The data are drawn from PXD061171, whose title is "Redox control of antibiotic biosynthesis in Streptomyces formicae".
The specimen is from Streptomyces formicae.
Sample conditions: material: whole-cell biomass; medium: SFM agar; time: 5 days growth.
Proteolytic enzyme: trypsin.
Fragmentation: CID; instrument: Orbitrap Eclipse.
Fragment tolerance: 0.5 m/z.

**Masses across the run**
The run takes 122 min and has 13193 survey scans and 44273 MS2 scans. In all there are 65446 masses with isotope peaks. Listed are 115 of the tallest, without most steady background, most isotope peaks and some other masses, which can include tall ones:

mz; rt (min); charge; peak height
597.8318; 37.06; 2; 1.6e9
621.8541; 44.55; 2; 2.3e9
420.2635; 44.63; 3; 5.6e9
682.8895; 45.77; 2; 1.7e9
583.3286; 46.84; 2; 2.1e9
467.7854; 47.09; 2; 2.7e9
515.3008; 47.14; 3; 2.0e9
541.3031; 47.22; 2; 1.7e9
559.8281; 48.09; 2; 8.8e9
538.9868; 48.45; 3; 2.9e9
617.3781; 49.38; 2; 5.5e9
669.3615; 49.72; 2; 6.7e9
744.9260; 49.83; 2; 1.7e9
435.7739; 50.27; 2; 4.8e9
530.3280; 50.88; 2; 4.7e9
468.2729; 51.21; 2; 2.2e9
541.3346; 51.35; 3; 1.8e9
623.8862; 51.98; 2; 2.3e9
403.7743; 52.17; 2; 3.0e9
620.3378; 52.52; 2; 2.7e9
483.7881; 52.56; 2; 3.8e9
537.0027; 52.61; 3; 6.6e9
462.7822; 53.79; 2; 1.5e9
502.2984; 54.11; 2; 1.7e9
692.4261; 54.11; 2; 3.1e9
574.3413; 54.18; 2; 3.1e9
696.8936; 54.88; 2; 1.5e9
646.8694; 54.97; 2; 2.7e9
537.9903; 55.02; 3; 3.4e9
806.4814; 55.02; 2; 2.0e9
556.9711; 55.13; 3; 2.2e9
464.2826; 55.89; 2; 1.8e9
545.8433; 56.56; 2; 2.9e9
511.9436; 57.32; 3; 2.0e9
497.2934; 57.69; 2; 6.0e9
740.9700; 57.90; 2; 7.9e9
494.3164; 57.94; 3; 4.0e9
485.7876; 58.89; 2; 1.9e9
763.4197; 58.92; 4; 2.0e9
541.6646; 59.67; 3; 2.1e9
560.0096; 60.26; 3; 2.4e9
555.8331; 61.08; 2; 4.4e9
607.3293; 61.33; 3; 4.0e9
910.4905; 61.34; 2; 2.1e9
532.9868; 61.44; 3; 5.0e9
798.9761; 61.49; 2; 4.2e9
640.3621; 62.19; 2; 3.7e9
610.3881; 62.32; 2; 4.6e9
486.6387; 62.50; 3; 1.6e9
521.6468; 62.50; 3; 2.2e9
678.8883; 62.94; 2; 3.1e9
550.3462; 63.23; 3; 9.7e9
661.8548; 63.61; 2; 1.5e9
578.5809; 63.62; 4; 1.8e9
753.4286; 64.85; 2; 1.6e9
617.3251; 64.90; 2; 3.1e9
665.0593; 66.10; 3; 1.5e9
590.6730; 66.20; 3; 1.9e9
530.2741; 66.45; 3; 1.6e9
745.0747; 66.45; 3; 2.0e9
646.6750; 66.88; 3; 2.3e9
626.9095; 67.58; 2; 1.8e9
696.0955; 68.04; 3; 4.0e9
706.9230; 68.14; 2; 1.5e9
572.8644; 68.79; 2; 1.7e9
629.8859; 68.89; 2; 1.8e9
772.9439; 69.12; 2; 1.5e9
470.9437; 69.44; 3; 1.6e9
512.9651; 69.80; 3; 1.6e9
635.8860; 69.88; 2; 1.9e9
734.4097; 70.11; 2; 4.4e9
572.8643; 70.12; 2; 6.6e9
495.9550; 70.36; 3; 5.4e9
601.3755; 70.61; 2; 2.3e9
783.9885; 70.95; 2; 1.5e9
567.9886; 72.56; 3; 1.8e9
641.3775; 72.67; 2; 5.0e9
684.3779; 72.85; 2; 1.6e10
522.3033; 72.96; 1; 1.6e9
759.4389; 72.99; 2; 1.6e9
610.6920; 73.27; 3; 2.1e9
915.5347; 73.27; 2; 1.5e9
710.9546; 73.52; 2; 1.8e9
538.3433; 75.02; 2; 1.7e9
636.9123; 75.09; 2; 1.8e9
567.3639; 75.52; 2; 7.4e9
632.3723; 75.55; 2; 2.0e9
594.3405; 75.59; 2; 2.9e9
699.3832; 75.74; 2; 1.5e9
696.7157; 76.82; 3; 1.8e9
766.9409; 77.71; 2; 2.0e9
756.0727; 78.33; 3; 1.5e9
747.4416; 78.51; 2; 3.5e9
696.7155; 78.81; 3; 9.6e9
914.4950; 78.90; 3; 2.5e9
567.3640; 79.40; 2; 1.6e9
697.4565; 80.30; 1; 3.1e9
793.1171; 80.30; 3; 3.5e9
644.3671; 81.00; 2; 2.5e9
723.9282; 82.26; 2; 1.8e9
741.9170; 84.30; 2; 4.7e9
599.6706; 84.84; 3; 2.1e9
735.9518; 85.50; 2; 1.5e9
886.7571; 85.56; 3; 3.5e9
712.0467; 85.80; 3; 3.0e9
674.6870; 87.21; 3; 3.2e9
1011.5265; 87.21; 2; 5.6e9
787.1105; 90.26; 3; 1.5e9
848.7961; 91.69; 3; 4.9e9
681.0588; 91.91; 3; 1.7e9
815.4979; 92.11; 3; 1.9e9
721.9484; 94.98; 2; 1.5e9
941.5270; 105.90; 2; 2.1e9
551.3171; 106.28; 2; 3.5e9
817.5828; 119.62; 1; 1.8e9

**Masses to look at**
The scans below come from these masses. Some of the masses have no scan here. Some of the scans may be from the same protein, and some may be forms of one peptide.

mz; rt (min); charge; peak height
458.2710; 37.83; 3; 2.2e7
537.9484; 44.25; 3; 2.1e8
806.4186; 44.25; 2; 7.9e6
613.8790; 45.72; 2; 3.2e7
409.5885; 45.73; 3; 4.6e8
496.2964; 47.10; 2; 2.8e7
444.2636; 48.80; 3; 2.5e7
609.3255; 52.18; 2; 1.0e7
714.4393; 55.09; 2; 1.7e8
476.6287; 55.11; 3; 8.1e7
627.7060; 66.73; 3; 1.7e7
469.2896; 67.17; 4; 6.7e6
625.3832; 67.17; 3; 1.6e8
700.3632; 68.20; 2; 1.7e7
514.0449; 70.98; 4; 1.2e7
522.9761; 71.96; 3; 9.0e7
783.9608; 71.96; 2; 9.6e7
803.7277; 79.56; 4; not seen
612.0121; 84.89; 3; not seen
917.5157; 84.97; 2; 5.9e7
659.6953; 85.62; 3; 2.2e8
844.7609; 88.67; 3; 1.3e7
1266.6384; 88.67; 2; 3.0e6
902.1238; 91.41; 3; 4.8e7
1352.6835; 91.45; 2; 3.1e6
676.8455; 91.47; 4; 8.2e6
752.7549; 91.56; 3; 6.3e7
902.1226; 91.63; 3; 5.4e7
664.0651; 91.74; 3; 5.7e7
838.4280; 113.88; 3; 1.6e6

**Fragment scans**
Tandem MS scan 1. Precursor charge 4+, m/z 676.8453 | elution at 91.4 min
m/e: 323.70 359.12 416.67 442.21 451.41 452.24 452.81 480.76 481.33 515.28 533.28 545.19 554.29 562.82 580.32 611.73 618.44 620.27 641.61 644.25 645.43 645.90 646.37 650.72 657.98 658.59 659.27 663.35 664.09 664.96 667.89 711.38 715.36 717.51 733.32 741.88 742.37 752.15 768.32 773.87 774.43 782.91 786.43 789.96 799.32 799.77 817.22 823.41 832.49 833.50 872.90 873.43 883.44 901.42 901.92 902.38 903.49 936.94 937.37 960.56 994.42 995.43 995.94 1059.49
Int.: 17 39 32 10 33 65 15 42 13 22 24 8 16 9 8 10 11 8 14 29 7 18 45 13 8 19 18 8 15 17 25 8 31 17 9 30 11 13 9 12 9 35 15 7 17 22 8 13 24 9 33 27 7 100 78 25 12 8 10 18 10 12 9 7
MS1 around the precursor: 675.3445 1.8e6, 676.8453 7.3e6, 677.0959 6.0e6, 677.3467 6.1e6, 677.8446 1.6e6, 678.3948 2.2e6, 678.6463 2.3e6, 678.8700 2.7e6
Fragment matches: y4 (359.12), y5 (515.28), y6 (644.25), y7 (715.36), y8 (786.43), y10 (1059.49), y14(2+) (741.88), y15(2+) (799.32), y16(2+) (872.90), y17(2+) (901.42), y18(2+) (936.94), y19(2+) (994.42), b2 (533.28), b3 (646.37), b5 (832.49), b6(2+) (452.24), b7 (960.56), b7(2+) (480.76), b12(2+) (773.87), b13(2+) (823.41), b16(2+) (995.43), y8-18 (768.32), a3 (618.44), b4 or b11(2+) (717.51), y6 13C (645.43), b5 13C (833.50)
Ranked matches:
#1 [+304.2071]-EVLADAGFDPNLVC[+57.0215]LAAERPGEG (confidence 0.99)
Protein: Aldehyde dehydrogenase, PaaZ (KY5_4116c, A0A291QCD0)

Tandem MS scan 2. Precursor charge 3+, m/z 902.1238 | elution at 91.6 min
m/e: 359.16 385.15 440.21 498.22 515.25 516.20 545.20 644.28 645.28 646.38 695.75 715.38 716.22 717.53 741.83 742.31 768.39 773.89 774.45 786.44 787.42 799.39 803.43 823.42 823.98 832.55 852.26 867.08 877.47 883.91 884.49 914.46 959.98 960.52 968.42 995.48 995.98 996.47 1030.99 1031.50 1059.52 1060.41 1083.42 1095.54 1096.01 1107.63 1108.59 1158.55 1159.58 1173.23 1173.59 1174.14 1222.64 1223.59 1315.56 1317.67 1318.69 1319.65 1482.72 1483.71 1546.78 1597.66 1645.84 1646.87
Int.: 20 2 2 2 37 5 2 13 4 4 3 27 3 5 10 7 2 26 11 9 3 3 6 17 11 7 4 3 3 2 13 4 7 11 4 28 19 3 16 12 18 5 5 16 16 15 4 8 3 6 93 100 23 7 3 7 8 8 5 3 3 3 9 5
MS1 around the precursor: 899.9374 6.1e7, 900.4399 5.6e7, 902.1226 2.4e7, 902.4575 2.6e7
Same neutral mass as scan 1, in a different charge state and at about the same time. Recurring here: scan 1's y4, y5, y6, y7, y8, y10, y14(2+) and y15(2+).
Fragment matches: y4 (359.16), y5 (515.25), y6 (644.28), y7 (715.38), y8 (786.44), y10 (1059.52), y11 (1158.55), y14 (1482.72), y14(2+) (741.83), y15 (1597.66), y15(2+) (799.39), b3 (646.38), b5 (832.55), b7 (960.52), b8 (1107.63), b9 (1222.64), b10 (1319.65), b12 (1546.78), b12(2+) (773.89), b13 (1645.84), b13(2+) (823.42), b15(2+) (959.98), b16(2+) (995.48), b17(2+) (1030.99), b18(2+) (1095.54), b19(2+) (1173.59), y5-17 (498.22), y8-18 (768.39), y5 13C (516.20), y6 13C (645.28), y7 13C (716.22), y8 13C (787.42), y10 13C (1060.41), b8 13C (1108.59), y11 13C (1159.58), b9 13C (1223.59), y14 13C (1483.71), b13 13C (1646.87)
Ranked matches:
#1 [+304.2071]-EVLADAGFDPNLVC[+57.0215]LAAERPGEG (confidence 0.99)
Protein: Aldehyde dehydrogenase, PaaZ (KY5_4116c, A0A291QCD0)

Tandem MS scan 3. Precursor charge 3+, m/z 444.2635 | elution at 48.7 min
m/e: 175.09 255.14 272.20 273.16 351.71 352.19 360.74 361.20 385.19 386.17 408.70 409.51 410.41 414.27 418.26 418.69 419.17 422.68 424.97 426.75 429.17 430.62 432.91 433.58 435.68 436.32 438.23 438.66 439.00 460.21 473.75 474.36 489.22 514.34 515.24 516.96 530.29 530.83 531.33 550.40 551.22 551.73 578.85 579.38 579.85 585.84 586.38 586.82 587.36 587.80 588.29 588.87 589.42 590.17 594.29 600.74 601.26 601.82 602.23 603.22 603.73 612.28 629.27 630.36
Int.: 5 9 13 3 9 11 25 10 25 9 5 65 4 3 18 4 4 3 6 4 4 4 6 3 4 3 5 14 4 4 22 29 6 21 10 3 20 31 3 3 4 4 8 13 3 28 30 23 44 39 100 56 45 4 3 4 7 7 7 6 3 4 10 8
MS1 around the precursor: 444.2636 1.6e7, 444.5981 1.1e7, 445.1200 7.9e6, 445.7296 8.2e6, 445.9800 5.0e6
Fragment matches: y1 (175.09), y2 (272.20), y3 (385.19), y4 (514.34), y5 (629.27), b1 (418.26), b2 (489.22), b4(2+) (352.19), b5(2+) (409.51), b6(2+) (473.75), b7(2+) (530.29), b8(2+) (578.85), y2-17 (255.14), y3 13C (386.17)
Ranked matches:
#1 [+304.2071]-IAGRDELPR (confidence 0.95)
Protein: Putative 6-phospho-beta-glucosidase (KY5_7006, A0A291QKL9)

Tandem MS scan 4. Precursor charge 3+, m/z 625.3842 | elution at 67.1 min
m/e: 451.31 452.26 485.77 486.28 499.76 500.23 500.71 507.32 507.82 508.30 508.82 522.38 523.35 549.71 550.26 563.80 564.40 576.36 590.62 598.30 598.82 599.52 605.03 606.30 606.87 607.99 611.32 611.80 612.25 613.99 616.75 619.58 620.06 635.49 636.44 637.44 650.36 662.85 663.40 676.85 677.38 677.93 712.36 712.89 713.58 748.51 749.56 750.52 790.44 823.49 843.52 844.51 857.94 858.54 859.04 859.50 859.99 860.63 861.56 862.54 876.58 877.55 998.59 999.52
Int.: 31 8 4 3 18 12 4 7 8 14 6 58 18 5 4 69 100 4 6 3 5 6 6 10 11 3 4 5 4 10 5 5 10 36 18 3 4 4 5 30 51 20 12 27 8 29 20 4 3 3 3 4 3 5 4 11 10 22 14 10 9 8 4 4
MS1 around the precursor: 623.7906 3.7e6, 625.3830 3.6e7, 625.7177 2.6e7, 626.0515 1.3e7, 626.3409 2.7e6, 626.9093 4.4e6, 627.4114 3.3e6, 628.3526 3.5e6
Fragment matches: y1 (451.31), y2 (522.38), y3 (635.49), y4 (748.51), y5 (876.58), y6(2+) (507.32), b3 (576.36), b5 (790.44), b7 (998.59), b7(2+) (499.76), b8(2+) (563.80), b10(2+) (677.38), b11(2+) (712.89), b6-18 (843.52), y1 13C (452.26), y2 13C (523.35), y3 13C (636.44)
Ranked matches:
#1 [+304.2071]-AAELTAHQLIAK[+304.2071] (confidence 0.99)
Protein: Aldehyde dehydrogenase, PaaZ (KY5_4116c, A0A291QCD0)

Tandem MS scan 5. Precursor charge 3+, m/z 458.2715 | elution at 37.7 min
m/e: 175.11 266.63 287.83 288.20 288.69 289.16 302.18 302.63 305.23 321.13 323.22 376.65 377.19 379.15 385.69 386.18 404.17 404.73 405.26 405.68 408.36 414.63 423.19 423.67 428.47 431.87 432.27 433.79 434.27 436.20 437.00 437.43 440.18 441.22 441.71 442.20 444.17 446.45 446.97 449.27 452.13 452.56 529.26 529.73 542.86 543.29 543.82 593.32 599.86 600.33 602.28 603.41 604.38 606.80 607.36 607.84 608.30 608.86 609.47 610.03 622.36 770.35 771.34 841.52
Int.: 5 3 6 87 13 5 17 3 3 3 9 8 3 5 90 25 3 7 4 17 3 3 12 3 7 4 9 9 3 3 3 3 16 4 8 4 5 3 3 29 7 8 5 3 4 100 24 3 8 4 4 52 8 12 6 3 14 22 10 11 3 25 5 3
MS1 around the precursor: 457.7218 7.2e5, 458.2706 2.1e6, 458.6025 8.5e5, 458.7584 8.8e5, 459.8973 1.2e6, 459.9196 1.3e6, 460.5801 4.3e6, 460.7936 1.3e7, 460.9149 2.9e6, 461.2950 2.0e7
Fragment matches: y1 (175.11), y2 (288.20), y4 (602.28), y6 (770.35), y6(2+) (385.69), y7 (841.52), b4 (603.41), b8(2+) (543.29), p-18(3+) (452.56), b4 13C (604.38), y6 13C (771.34)
Ranked matches:
#1 [+304.2071]-AVGAAPWQIR (confidence 0.85)
Protein: ABC transporter permease (J4032_15590, A0ABY3WJJ3)

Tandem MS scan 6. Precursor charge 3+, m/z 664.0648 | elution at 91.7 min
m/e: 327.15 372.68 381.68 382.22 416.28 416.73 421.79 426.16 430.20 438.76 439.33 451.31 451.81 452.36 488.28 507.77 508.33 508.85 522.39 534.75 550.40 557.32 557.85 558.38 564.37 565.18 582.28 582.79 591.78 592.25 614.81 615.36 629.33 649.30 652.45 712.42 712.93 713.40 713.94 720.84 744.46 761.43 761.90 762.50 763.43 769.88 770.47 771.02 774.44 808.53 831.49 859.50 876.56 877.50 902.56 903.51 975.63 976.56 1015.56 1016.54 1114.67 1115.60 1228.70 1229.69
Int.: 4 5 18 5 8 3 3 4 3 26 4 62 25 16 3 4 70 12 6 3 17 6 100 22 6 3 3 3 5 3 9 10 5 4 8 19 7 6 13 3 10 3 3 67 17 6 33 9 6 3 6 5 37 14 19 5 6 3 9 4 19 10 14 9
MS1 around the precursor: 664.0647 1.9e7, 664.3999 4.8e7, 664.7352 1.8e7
Fragment matches: y1 (451.31), y2 (550.40), y4 (762.50), y4(2+) (381.68), y5 (876.56), y5(2+) (438.76), y6 (975.63), y6(2+) (488.28), b5 (774.44), b6 (831.49), b6(2+) (416.28), b7 (902.56), b7(2+) (451.81), b8 (1015.56), b8(2+) (508.33), b9 (1114.67), b9(2+) (557.85), b10 (1228.70), b10(2+) (615.36), b12(2+) (720.84), b13(2+) (770.47), y4-18 (744.46), y5-17 (859.50), b13-18(2+) (761.43), y4 13C (763.43), y5 13C (877.50), b7 13C (903.51), y6 13C (976.56), b8 13C (1016.54), b9 13C (1115.60), b10 13C (1229.69)
Ranked matches:
#1 [+304.2071]-AN[+0.9840]GILGALVNPDVK[+304.2071] (confidence 0.90)
Protein: Aldehyde dehydrogenase, PaaZ (KY5_4116c, A0A291QCD0)

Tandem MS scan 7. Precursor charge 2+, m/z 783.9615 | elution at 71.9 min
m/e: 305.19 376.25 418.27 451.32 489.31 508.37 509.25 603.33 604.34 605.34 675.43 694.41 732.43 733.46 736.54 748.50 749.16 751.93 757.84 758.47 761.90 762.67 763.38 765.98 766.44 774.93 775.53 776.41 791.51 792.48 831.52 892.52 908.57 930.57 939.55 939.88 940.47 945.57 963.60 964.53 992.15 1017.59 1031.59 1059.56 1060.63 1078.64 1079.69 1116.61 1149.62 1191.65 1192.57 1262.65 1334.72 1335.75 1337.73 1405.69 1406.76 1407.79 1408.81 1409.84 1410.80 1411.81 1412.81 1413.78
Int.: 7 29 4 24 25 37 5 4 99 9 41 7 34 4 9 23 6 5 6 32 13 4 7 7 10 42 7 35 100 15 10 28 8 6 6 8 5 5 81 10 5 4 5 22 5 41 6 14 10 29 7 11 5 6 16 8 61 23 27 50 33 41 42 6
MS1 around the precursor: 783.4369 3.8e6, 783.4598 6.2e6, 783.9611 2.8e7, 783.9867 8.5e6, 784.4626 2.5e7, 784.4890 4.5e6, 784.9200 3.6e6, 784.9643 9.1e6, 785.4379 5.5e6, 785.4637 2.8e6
Fragment matches: y1 (451.32), y2 (508.37), y3 (694.41), y4 (791.51), y5 (892.52), y6 (963.60), y7 (1078.64), y8 (1191.65), b1 (376.25), b2 (489.31), b3 (604.34), b4 (675.43), b5 (776.41), b7 (1059.56), b8 (1116.61), y6-18 (945.57), b5-18 (758.47), a5 (748.50), a7 (1031.59), p-18(2+) (774.93), y2 13C (509.25), b3 13C (605.34), y4 13C (792.48), y6 13C (964.53), y7 13C (1079.69), y8 13C (1192.57)
Ranked matches:
#1 [+304.2071]-AIDATPWGK[+304.2071] (confidence 0.99)
Protein: Tellurium resistance protein (KY5_6287, A0A291QIN6)

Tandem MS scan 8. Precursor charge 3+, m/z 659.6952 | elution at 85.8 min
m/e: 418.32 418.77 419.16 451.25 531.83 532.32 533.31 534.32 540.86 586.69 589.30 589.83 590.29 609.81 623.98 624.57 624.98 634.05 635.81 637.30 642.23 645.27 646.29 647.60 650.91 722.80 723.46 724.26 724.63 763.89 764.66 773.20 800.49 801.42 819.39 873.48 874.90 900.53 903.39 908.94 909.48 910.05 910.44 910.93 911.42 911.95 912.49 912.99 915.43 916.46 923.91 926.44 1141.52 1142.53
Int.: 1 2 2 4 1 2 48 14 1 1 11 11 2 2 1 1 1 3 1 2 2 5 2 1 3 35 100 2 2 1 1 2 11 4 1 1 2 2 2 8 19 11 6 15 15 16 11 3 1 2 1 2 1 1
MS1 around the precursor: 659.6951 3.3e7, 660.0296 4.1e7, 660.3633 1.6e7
Fragment matches: y1 (451.25), y3 (800.49), y8(2+) (722.80), b2 (533.31), b4(2+) (418.77), b7(2+) (589.30), b5-17 (916.46), b2 13C (534.32), y3 13C (801.42)
Ranked matches:
#1 [+304.2071]-LDFRPEDYWK[+304.2071] (confidence 0.99)
Protein: Putative lipoprotein (KY5_5078, A0A291QF03)

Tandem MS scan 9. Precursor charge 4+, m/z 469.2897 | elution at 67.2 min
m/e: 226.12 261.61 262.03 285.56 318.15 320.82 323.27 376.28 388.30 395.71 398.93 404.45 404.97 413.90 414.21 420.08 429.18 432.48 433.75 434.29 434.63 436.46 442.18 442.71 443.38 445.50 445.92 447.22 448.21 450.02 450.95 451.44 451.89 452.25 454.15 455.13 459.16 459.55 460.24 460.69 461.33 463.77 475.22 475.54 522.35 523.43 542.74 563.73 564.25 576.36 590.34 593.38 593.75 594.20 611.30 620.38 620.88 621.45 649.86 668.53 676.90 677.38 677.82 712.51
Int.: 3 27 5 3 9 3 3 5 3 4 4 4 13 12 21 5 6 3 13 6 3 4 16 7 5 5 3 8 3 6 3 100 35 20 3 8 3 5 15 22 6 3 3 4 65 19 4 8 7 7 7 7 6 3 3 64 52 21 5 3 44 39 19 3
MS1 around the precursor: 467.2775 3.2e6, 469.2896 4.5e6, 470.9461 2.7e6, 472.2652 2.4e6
Same neutral mass as scan 4, at another charge and at about the same time. Shared peaks include scan 4's b3, b10(2+), y1 and y2.
Fragment matches: y1 (451.44), y2 (522.35), y2(2+) (261.61), y3(2+) (318.15), y9(3+) (433.75), b1 (376.28), b2 (447.22), b3 (576.36), b9(2+) (620.38), b10(2+) (676.90), b2 13C (448.21), y2 13C (523.43)
Ranked matches:
#1 [+304.2071]-AAELTAHQLIAK[+304.2071] (confidence 0.99)
Protein: Aldehyde dehydrogenase, PaaZ (KY5_4116c, A0A291QCD0)

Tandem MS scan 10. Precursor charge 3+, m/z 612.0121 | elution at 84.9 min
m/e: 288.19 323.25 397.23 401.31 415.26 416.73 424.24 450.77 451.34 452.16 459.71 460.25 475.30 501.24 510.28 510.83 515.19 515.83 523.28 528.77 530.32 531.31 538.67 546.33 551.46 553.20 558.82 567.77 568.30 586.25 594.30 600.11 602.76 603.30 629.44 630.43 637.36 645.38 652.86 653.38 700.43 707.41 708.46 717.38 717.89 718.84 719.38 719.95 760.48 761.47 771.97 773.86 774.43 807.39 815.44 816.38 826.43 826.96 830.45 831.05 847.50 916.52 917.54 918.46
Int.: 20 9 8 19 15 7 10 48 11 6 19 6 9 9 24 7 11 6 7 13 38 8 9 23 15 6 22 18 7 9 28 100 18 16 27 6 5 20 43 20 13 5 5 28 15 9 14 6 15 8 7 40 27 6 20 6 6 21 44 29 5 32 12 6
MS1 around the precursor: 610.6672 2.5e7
Fragment matches: y2 (288.19), y3 (401.31), y4 (530.32), y5 (629.44), y6 (700.43), y7 (815.44), y8 (916.52), b2 (475.30), b3 (546.33), b4 (645.38), b5 (760.48), b6 (847.50), b7(2+) (459.71), b8(2+) (510.28), b9(2+) (567.77), b10(2+) (603.30), b11(2+) (652.86), b12(2+) (717.38), b13(2+) (773.86), b14(2+) (830.45), b7-18(2+) (450.77), b8-18(2+) (501.24), b9-18(2+) (558.82), b10-18(2+) (594.30), y4 13C (531.31), y5 13C (630.43), b5 13C (761.47), y7 13C (816.38), y8 13C (917.54)
Ranked matches:
#1 [+304.2071]-AVAVDSATDAVELLR (confidence 0.99)
Protein: Aldehyde dehydrogenase, PaaZ (KY5_4116c, A0A291QCD0)

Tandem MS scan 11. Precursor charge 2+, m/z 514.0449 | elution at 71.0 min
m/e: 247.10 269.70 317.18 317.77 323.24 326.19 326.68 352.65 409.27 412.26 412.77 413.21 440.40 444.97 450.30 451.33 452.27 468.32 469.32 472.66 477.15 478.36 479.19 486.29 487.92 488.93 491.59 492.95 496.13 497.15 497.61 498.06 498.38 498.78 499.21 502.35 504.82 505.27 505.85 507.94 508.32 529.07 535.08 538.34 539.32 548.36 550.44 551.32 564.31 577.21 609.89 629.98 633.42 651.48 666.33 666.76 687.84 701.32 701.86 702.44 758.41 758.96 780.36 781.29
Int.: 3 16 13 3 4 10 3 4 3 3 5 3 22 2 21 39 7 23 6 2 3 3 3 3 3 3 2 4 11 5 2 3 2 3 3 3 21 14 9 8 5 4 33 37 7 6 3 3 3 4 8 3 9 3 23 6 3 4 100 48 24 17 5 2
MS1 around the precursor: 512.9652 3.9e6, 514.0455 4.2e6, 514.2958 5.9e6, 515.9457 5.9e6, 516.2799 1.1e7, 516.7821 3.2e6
Fragment matches: -
Ranked matches: unidentified

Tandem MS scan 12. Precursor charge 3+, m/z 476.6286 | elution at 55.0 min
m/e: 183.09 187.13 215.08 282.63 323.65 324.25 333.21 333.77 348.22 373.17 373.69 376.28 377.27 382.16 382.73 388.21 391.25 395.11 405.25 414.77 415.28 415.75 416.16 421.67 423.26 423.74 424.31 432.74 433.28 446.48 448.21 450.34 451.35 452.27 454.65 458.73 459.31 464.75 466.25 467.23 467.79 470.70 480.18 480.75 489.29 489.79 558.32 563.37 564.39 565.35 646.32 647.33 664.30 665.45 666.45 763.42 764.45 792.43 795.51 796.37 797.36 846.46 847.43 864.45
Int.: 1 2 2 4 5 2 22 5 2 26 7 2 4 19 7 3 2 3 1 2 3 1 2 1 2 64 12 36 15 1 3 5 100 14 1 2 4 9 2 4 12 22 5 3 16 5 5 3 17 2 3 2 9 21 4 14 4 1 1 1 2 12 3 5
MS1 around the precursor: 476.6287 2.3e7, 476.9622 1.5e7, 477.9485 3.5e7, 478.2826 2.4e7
Fragment matches: y1 (451.35), y2 (564.39), y3 (665.45), b3 (563.37), b4 (664.30), b5 (763.42), b5(2+) (382.16), b6 (864.45), b6(2+) (432.74), b7(2+) (489.29), y6-18(2+) (467.79), b2-17 (459.31), b4-18 (646.32), b4-18(2+) (323.65), b5-18(2+) (373.17), b6-18 (846.46), b6-18(2+) (423.74), a2 (448.21), p-18(3+) (470.70), y1 13C (452.27), y2 13C (565.35), y3 13C (666.45)
Ranked matches:
#1 [+304.2071]-GNSTVTLK[+304.2071] (confidence 0.99)
Protein: Putative lipoprotein (KY5_5078, A0A291QF03)

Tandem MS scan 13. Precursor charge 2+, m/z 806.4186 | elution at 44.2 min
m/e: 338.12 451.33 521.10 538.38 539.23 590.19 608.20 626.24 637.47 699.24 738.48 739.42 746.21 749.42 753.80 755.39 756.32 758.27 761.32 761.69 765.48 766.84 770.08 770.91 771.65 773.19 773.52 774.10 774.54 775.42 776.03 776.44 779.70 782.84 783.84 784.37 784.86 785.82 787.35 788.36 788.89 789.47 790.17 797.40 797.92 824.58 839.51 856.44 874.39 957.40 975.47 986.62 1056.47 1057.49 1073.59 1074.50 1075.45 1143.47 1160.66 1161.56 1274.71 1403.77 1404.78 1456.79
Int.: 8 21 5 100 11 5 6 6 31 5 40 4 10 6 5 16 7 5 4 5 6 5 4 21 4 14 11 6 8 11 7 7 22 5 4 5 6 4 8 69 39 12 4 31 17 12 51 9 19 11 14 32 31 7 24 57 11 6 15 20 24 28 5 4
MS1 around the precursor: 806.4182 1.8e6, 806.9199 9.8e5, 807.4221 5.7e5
Fragment matches: y1 (451.33), y2 (538.38), y3 (637.47), y4 (738.48), y5 (839.51), y6 (986.62), y7 (1073.59), y8 (1160.66), y9 (1274.71), y10 (1403.77), y11(2+) (770.91), b3 (338.12), b5 (539.23), b6 (626.24), b8 (874.39), b9 (975.47), b10 (1074.50), b11 (1161.56), b5-18 (521.10), b6-18 (608.20), b7-18 (755.39), b8-18 (856.44), b9-18 (957.40), b10-18 (1056.47), b11-18 (1143.47), p-18(2+) (797.40), y4 13C (739.42), b10 13C (1075.45), y10 13C (1404.78)
Ranked matches:
#1 AHENSSFTTVSK[+304.2071] (confidence 0.99)
Protein: Putative lipoprotein (KY5_5078, A0A291QF03)

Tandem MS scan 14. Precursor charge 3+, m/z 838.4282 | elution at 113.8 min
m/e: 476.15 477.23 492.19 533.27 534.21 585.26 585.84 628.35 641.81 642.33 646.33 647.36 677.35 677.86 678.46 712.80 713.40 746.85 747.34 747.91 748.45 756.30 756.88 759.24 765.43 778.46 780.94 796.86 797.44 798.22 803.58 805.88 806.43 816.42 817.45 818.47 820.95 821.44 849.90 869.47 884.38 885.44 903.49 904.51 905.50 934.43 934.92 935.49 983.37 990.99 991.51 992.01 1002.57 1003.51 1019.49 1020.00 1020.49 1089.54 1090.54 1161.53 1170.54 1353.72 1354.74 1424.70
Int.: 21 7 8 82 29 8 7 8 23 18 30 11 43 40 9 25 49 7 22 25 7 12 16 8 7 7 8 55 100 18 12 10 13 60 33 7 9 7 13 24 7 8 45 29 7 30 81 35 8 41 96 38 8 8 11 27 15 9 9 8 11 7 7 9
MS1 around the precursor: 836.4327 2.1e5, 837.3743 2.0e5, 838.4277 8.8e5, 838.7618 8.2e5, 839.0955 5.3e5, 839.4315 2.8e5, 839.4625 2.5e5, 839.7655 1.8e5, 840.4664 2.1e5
Fragment matches: y4 (476.15), y5 (533.27), y6 (646.33), y8 (816.42), y9 (903.49), y10 (1002.57), y11 (1089.54), b5 (884.38), b6 (983.37), b8(2+) (585.26), b9(2+) (641.81), b10 (1353.72), b11 (1424.70), b11(2+) (712.80), b12(2+) (756.30), b13(2+) (805.88), b14(2+) (849.90), b16(2+) (934.92), b17(2+) (991.51), b18(2+) (1020.00), b21(2+) (1170.54), y6-18 (628.35), y9-18 (885.44), b12-18(2+) (747.34), b13-18(2+) (796.86), a3 (642.33), y4 13C (477.23), y5 13C (534.21), y6 13C (647.36), y8 13C (817.45), y9 13C (904.51), b10 13C (1354.74)
Ranked matches:
#1 [+304.2071]-SYDDVVADLAASVSGLLGDDAR (confidence 0.99)
Protein: Aldehyde dehydrogenase, PaaZ (KY5_4116c, A0A291QCD0)

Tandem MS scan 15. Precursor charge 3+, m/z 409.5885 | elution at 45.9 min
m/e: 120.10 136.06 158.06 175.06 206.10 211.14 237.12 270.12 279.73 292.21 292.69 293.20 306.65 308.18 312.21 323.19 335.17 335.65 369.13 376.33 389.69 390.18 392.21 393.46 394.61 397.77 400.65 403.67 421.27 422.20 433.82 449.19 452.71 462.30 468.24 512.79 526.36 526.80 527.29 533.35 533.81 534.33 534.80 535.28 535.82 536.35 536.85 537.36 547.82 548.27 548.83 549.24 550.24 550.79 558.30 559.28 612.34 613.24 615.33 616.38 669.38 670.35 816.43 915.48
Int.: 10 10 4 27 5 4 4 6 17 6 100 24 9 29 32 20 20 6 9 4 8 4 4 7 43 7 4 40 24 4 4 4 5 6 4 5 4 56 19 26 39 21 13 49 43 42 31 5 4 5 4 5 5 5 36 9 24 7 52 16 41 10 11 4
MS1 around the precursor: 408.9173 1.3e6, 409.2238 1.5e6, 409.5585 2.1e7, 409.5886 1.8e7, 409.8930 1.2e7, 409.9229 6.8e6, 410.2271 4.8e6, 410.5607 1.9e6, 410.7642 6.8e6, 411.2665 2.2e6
Fragment matches: y1 (175.06), y4 (558.30), y4(2+) (279.73), y5 (615.33), y5(2+) (308.18), b3 (612.34), b3(2+) (306.65), b4 (669.38), b4(2+) (335.17), b7(2+) (526.80), y1-17 (158.06), p-18(3+) (403.67), y4 13C (559.28), b3 13C (613.24), y5 13C (616.38), b4 13C (670.35)
Ranked matches:
#1 [+304.2071]-HLGGARRR (confidence 0.95)
Protein: GCN5-related N-acetyltransferase (KY5_7340c, A0A291QLB8)

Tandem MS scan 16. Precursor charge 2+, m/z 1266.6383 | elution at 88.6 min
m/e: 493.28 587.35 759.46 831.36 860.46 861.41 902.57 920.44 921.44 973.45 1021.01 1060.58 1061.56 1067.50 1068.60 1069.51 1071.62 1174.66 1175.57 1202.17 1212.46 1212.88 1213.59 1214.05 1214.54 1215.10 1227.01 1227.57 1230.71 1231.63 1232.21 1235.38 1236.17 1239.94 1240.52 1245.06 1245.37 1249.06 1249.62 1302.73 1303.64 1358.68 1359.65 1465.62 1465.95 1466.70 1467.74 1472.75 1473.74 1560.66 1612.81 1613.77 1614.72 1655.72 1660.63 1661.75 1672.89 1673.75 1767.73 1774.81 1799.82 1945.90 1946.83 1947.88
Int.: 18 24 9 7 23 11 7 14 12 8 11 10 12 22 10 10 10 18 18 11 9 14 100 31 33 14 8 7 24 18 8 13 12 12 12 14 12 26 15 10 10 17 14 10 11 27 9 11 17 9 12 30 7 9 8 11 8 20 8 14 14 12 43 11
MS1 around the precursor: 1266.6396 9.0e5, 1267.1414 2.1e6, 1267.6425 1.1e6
Fragment matches: y5 (587.35), y7 (759.46), y8 (860.46), y9 (973.45), y10 (1060.58), y11 (1174.66), y12 (1302.73), y13 (1465.62), y14 (1612.81), b2 (493.28), b6 (920.44), b7 (1067.50), b8 (1230.71), b9 (1358.68), b10 (1472.75), b12 (1672.89), b15 (1945.90), b6-18 (902.57), b8-17 (1213.59), b12-17 (1655.72), y8 13C (861.41), b7 13C (1068.60), b8 13C (1231.63), y12 13C (1303.64), b9 13C (1359.65)
Ranked matches:
#1 [+304.2071]-STPGSWFYQNSITGDVVDVR (confidence 0.99)
Protein: Putative lipoprotein (KY5_5078, A0A291QF03)

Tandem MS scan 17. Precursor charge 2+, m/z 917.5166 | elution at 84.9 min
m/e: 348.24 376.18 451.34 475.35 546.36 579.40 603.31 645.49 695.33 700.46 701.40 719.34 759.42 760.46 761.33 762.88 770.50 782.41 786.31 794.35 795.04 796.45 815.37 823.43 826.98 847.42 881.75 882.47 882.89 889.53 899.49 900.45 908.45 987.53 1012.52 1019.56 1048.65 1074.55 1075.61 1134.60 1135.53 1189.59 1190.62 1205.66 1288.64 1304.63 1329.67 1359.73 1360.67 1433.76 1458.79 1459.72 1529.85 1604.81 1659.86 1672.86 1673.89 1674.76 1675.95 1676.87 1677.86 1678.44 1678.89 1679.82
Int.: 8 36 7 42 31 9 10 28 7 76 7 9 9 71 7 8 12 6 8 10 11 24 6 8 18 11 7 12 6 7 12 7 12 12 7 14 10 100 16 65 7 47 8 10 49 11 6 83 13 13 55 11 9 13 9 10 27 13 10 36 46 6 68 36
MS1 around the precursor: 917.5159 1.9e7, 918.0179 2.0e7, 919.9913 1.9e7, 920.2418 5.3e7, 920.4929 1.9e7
Same neutral mass as scan 10, at another charge and at about the same time. The peaks in common include scan 10's b2, b3, b4, b5, b6, y6 and y7.
Fragment matches: y6 (700.46), y7 (815.37), y9 (987.53), y10 (1074.55), y11 (1189.59), y12 (1288.64), y13 (1359.73), y14 (1458.79), b1 (376.18), b2 (475.35), b3 (546.36), b4 (645.49), b5 (760.46), b6 (847.42), b8 (1019.56), b9 (1134.60), b10 (1205.66), b11 (1304.63), b12 (1433.76), b14 (1659.86), y8-17 (899.49), a1 (348.24), p-18(2+) (908.45), y6 13C (701.40), b5 13C (761.33), y10 13C (1075.61), b9 13C (1135.53), y11 13C (1190.62), y13 13C (1360.67), y14 13C (1459.72)
Ranked matches:
#1 [+304.2071]-AVAVDSATDAVELLR (confidence 0.99)
Protein: Aldehyde dehydrogenase, PaaZ (KY5_4116c, A0A291QCD0)

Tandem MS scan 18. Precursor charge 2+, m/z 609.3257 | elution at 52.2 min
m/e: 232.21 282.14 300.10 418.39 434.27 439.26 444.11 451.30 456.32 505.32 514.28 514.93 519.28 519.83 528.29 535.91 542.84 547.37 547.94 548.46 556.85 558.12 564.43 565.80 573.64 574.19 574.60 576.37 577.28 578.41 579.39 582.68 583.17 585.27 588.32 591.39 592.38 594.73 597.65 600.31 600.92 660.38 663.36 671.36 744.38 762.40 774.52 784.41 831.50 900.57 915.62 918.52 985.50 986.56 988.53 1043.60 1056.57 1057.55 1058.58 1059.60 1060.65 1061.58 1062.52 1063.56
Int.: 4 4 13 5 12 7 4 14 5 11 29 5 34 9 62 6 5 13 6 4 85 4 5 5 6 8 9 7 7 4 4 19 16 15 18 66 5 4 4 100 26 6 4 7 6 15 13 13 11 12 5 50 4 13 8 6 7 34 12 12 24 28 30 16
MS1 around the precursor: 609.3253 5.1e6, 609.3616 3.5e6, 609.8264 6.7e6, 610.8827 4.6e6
Fragment matches: -
Ranked matches: none found

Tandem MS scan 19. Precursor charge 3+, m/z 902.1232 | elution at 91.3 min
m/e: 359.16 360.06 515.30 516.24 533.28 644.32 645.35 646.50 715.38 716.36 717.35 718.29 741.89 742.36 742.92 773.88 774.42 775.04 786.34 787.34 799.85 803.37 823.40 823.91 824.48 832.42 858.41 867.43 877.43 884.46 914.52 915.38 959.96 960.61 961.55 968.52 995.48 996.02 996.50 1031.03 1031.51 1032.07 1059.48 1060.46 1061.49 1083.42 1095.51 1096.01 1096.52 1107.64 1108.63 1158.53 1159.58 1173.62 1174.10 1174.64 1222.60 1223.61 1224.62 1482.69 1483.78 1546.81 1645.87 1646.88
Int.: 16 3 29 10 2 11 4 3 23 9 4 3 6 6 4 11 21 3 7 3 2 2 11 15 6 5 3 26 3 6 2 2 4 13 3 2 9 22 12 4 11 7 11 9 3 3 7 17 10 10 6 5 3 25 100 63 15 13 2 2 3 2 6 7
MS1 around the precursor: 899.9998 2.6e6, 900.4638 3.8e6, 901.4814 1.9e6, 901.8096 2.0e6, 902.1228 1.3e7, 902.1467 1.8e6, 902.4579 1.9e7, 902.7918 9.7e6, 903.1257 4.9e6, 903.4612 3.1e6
Same precursor as scan 2 and at about the same time. The peaks in common include scan 2's y4, y5, y6, y7, y8, y10, y11 and y14.
Fragment matches: y4 (359.16), y5 (515.30), y6 (644.32), y7 (715.38), y8 (786.34), y10 (1059.48), y11 (1158.53), y14 (1482.69), y14(2+) (742.36), b2 (533.28), b5 (832.42), b7 (960.61), b8 (1107.64), b9 (1222.60), b12 (1546.81), b12(2+) (773.88), b13 (1645.87), b13(2+) (823.91), b15(2+) (959.96), b16(2+) (995.48), b17(2+) (1031.51), b18(2+) (1096.01), b19(2+) (1174.10), y4 13C (360.06), y5 13C (516.24), y6 13C (645.35), y7 13C (716.36), y8 13C (787.34), b7 13C (961.55), y10 13C (1060.46), b8 13C (1108.63), y11 13C (1159.58), b9 13C (1223.61), b13 13C (1646.88)
Ranked matches:
#1 [+304.2071]-EVLADAGFDPNLVC[+57.0215]LAAERPGEG (confidence 0.99)
Protein: Aldehyde dehydrogenase, PaaZ (KY5_4116c, A0A291QCD0)

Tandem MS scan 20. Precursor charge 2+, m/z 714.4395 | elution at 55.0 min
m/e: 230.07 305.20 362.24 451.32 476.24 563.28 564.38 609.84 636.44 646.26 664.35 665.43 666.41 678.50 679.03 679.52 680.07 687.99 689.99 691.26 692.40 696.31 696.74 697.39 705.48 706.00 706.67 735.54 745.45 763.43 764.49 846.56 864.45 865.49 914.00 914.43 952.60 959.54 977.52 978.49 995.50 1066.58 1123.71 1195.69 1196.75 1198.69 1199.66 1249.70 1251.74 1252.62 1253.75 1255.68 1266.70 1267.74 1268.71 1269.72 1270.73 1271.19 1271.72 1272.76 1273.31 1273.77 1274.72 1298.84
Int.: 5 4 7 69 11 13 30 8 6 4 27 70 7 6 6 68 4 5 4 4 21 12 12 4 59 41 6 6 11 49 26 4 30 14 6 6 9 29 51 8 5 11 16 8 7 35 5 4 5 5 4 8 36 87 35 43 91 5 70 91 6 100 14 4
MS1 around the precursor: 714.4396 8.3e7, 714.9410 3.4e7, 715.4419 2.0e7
Same neutral mass as scan 12, in a different charge state and at about the same time. The peaks in common include scan 12's b3, b4, b5, b6, y1, y2 and y3.
Fragment matches: y1 (451.32), y2 (564.38), y3 (665.43), y4 (764.49), y6 (952.60), y7 (1066.58), b1 (362.24), b2 (476.24), b3 (563.28), b4 (664.35), b5 (763.43), b6 (864.45), b7 (977.52), b4-18 (646.26), b5-18 (745.45), b6-18 (846.56), b7-18 (959.54), a4 (636.44), p-18(2+) (705.48), y3 13C (666.41), b7 13C (978.49)
Ranked matches:
#1 [+304.2071]-GNSTVTLK[+304.2071] (confidence 0.99)
Protein: Putative lipoprotein (KY5_5078, A0A291QF03)

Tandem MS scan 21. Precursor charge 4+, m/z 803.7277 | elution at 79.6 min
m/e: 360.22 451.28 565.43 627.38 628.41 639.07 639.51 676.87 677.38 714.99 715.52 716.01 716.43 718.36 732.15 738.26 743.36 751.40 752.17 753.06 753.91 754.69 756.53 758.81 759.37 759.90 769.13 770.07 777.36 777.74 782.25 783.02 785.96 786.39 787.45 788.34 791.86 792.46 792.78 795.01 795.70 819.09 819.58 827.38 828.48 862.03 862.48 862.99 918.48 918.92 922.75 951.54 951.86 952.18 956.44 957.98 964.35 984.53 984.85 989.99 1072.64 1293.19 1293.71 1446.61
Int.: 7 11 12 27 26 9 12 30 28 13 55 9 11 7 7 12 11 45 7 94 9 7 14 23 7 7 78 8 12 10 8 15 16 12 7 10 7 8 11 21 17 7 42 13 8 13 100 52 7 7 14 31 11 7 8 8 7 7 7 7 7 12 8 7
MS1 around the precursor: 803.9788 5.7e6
Fragment matches: -
Ranked matches: no confident match

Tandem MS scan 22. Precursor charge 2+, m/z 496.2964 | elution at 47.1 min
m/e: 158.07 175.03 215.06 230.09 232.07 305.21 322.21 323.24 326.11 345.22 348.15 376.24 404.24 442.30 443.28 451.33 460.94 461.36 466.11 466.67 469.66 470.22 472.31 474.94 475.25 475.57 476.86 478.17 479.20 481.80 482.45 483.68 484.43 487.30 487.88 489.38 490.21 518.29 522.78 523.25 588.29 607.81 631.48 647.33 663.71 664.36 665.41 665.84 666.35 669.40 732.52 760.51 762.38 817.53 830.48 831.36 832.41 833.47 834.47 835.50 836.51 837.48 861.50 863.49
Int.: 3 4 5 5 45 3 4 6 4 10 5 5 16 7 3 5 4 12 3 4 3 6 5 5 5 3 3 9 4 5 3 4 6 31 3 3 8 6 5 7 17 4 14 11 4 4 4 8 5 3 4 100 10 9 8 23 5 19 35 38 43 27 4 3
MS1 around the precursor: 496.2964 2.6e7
Fragment matches: y2 (232.07), y6 (588.29), b1 (404.24), b2 (461.36), b3 (518.29), b4 (631.48), b5 (760.51), b6 (817.53), y1-17 (158.07), a1 (376.24), a3 (490.21), a5 (732.52), p-18(2+) (487.30)
Ranked matches:
#1 [+304.2071]-VGGLEGR (confidence 0.95)
Protein: Putative 6-phospho-beta-glucosidase (KY5_7006, A0A291QKL9)

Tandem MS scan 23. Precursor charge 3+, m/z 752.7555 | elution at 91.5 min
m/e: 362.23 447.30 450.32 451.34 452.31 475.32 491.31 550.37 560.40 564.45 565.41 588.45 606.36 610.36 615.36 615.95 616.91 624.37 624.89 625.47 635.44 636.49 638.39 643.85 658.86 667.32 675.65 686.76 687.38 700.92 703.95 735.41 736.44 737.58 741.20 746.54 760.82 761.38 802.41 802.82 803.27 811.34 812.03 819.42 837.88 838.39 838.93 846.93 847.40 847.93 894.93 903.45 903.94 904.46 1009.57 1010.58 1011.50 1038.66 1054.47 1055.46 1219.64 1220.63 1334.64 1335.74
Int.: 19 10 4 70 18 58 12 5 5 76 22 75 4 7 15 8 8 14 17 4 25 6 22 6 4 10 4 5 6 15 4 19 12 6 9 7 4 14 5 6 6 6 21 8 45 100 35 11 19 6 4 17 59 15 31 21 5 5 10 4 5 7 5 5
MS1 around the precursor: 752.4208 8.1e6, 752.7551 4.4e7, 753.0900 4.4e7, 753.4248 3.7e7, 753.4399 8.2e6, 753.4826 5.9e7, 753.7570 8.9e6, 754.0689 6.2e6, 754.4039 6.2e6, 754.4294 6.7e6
Fragment matches: y1 (451.34), y2 (564.45), y3 (635.44), y8(2+) (624.37), b2 (475.32), b7 (1009.57), b9 (1219.64), b9(2+) (610.36), b10 (1334.64), b12(2+) (811.34), b13(2+) (847.40), b14(2+) (903.94), y8-18(2+) (615.36), b10-18(2+) (658.86), b12-18(2+) (802.41), b13-18(2+) (837.88), a2 (447.30), y11(2+) or b11(2+) (761.38), y1 13C (452.31), y2 13C (565.41), y3 13C (636.49), b7 13C (1010.58)
Ranked matches:
#1 [+304.2071]-AVFNDGTPIDWTAIK[+304.2071] (confidence 0.99)
Protein: Oligopeptide ABC transporter, periplasmic oligopeptide-binding protein OppA (KY5_0067, A0A291Q0Q4)

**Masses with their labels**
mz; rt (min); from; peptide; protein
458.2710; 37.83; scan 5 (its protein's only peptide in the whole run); [+304.2071]-AVGAAPWQIR; ABC transporter permease (A0ABY3WJJ3) (rests on one peptide)
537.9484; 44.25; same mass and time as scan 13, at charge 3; AHENSSFTTVSK[+304.2071]; Putative lipoprotein (A0A291QF03)
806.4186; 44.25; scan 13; AHENSSFTTVSK[+304.2071]; Putative lipoprotein (A0A291QF03)
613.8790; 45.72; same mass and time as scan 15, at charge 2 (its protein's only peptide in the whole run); [+304.2071]-HLGGARRR; GCN5-related N-acetyltransferase (A0A291QLB8) (rests on one peptide)
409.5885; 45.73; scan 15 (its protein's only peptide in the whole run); [+304.2071]-HLGGARRR; GCN5-related N-acetyltransferase (A0A291QLB8) (rests on one peptide)
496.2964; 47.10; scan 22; [+304.2071]-VGGLEGR; Putative 6-phospho-beta-glucosidase (A0A291QKL9)
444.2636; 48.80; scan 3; [+304.2071]-IAGRDELPR; Putative 6-phospho-beta-glucosidase (A0A291QKL9)
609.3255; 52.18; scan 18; unknown; -
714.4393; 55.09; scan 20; [+304.2071]-GNSTVTLK[+304.2071]; Putative lipoprotein (A0A291QF03)
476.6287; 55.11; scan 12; [+304.2071]-GNSTVTLK[+304.2071]; Putative lipoprotein (A0A291QF03)
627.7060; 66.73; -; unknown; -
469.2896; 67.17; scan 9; [+304.2071]-AAELTAHQLIAK[+304.2071]; Aldehyde dehydrogenase, PaaZ (A0A291QCD0)
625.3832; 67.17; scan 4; [+304.2071]-AAELTAHQLIAK[+304.2071]; Aldehyde dehydrogenase, PaaZ (A0A291QCD0)
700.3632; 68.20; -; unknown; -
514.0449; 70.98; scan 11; unknown; -
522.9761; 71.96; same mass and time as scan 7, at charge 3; [+304.2071]-AIDATPWGK[+304.2071]; Tellurium resistance protein (A0A291QIN6)
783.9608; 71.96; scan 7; [+304.2071]-AIDATPWGK[+304.2071]; Tellurium resistance protein (A0A291QIN6)
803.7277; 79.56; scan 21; unknown; -
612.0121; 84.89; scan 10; [+304.2071]-AVAVDSATDAVELLR; Aldehyde dehydrogenase, PaaZ (A0A291QCD0)
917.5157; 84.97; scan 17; [+304.2071]-AVAVDSATDAVELLR; Aldehyde dehydrogenase, PaaZ (A0A291QCD0)
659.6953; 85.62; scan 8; [+304.2071]-LDFRPEDYWK[+304.2071]; Putative lipoprotein (A0A291QF03)
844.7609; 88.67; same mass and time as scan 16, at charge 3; [+304.2071]-STPGSWFYQNSITGDVVDVR; Putative lipoprotein (A0A291QF03)
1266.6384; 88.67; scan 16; [+304.2071]-STPGSWFYQNSITGDVVDVR; Putative lipoprotein (A0A291QF03)
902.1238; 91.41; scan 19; [+304.2071]-EVLADAGFDPNLVC[+57.0215]LAAERPGEG; Aldehyde dehydrogenase, PaaZ (A0A291QCD0)
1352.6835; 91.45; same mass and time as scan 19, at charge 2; [+304.2071]-EVLADAGFDPNLVC[+57.0215]LAAERPGEG; Aldehyde dehydrogenase, PaaZ (A0A291QCD0)
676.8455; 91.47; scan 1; [+304.2071]-EVLADAGFDPNLVC[+57.0215]LAAERPGEG; Aldehyde dehydrogenase, PaaZ (A0A291QCD0)
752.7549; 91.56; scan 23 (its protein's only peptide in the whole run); [+304.2071]-AVFNDGTPIDWTAIK[+304.2071]; Oligopeptide ABC transporter, periplasmic oligopeptide-binding protein OppA (A0A291Q0Q4) (rests on one peptide)
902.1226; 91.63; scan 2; [+304.2071]-EVLADAGFDPNLVC[+57.0215]LAAERPGEG; Aldehyde dehydrogenase, PaaZ (A0A291QCD0)
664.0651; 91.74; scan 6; [+304.2071]-AN[+0.9840]GILGALVNPDVK[+304.2071]; Aldehyde dehydrogenase, PaaZ (A0A291QCD0)
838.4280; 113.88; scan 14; [+304.2071]-SYDDVVADLAASVSGLLGDDAR; Aldehyde dehydrogenase, PaaZ (A0A291QCD0)

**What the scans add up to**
- Scans 1, 2, 4, 6, 9, 10, 14, 17 and 19: 5 peptides of Aldehyde dehydrogenase, PaaZ (KY5_4116c, A0A291QCD0). These scans cover residues 2-13, 254-276, 369-404 and 463-477 of its 563 residues.
- Scans 3 and 22: 2 peptides of Putative 6-phospho-beta-glucosidase (KY5_7006, A0A291QKL9). These scans cover residues 84-90 and 204-212 of its 446 residues.
- Scans 8, 12, 13, 16 and 20: 4 peptides of Putative lipoprotein (KY5_5078, A0A291QF03). These scans cover residues 137-148, 208-225 and 370-389 of its 418 residues.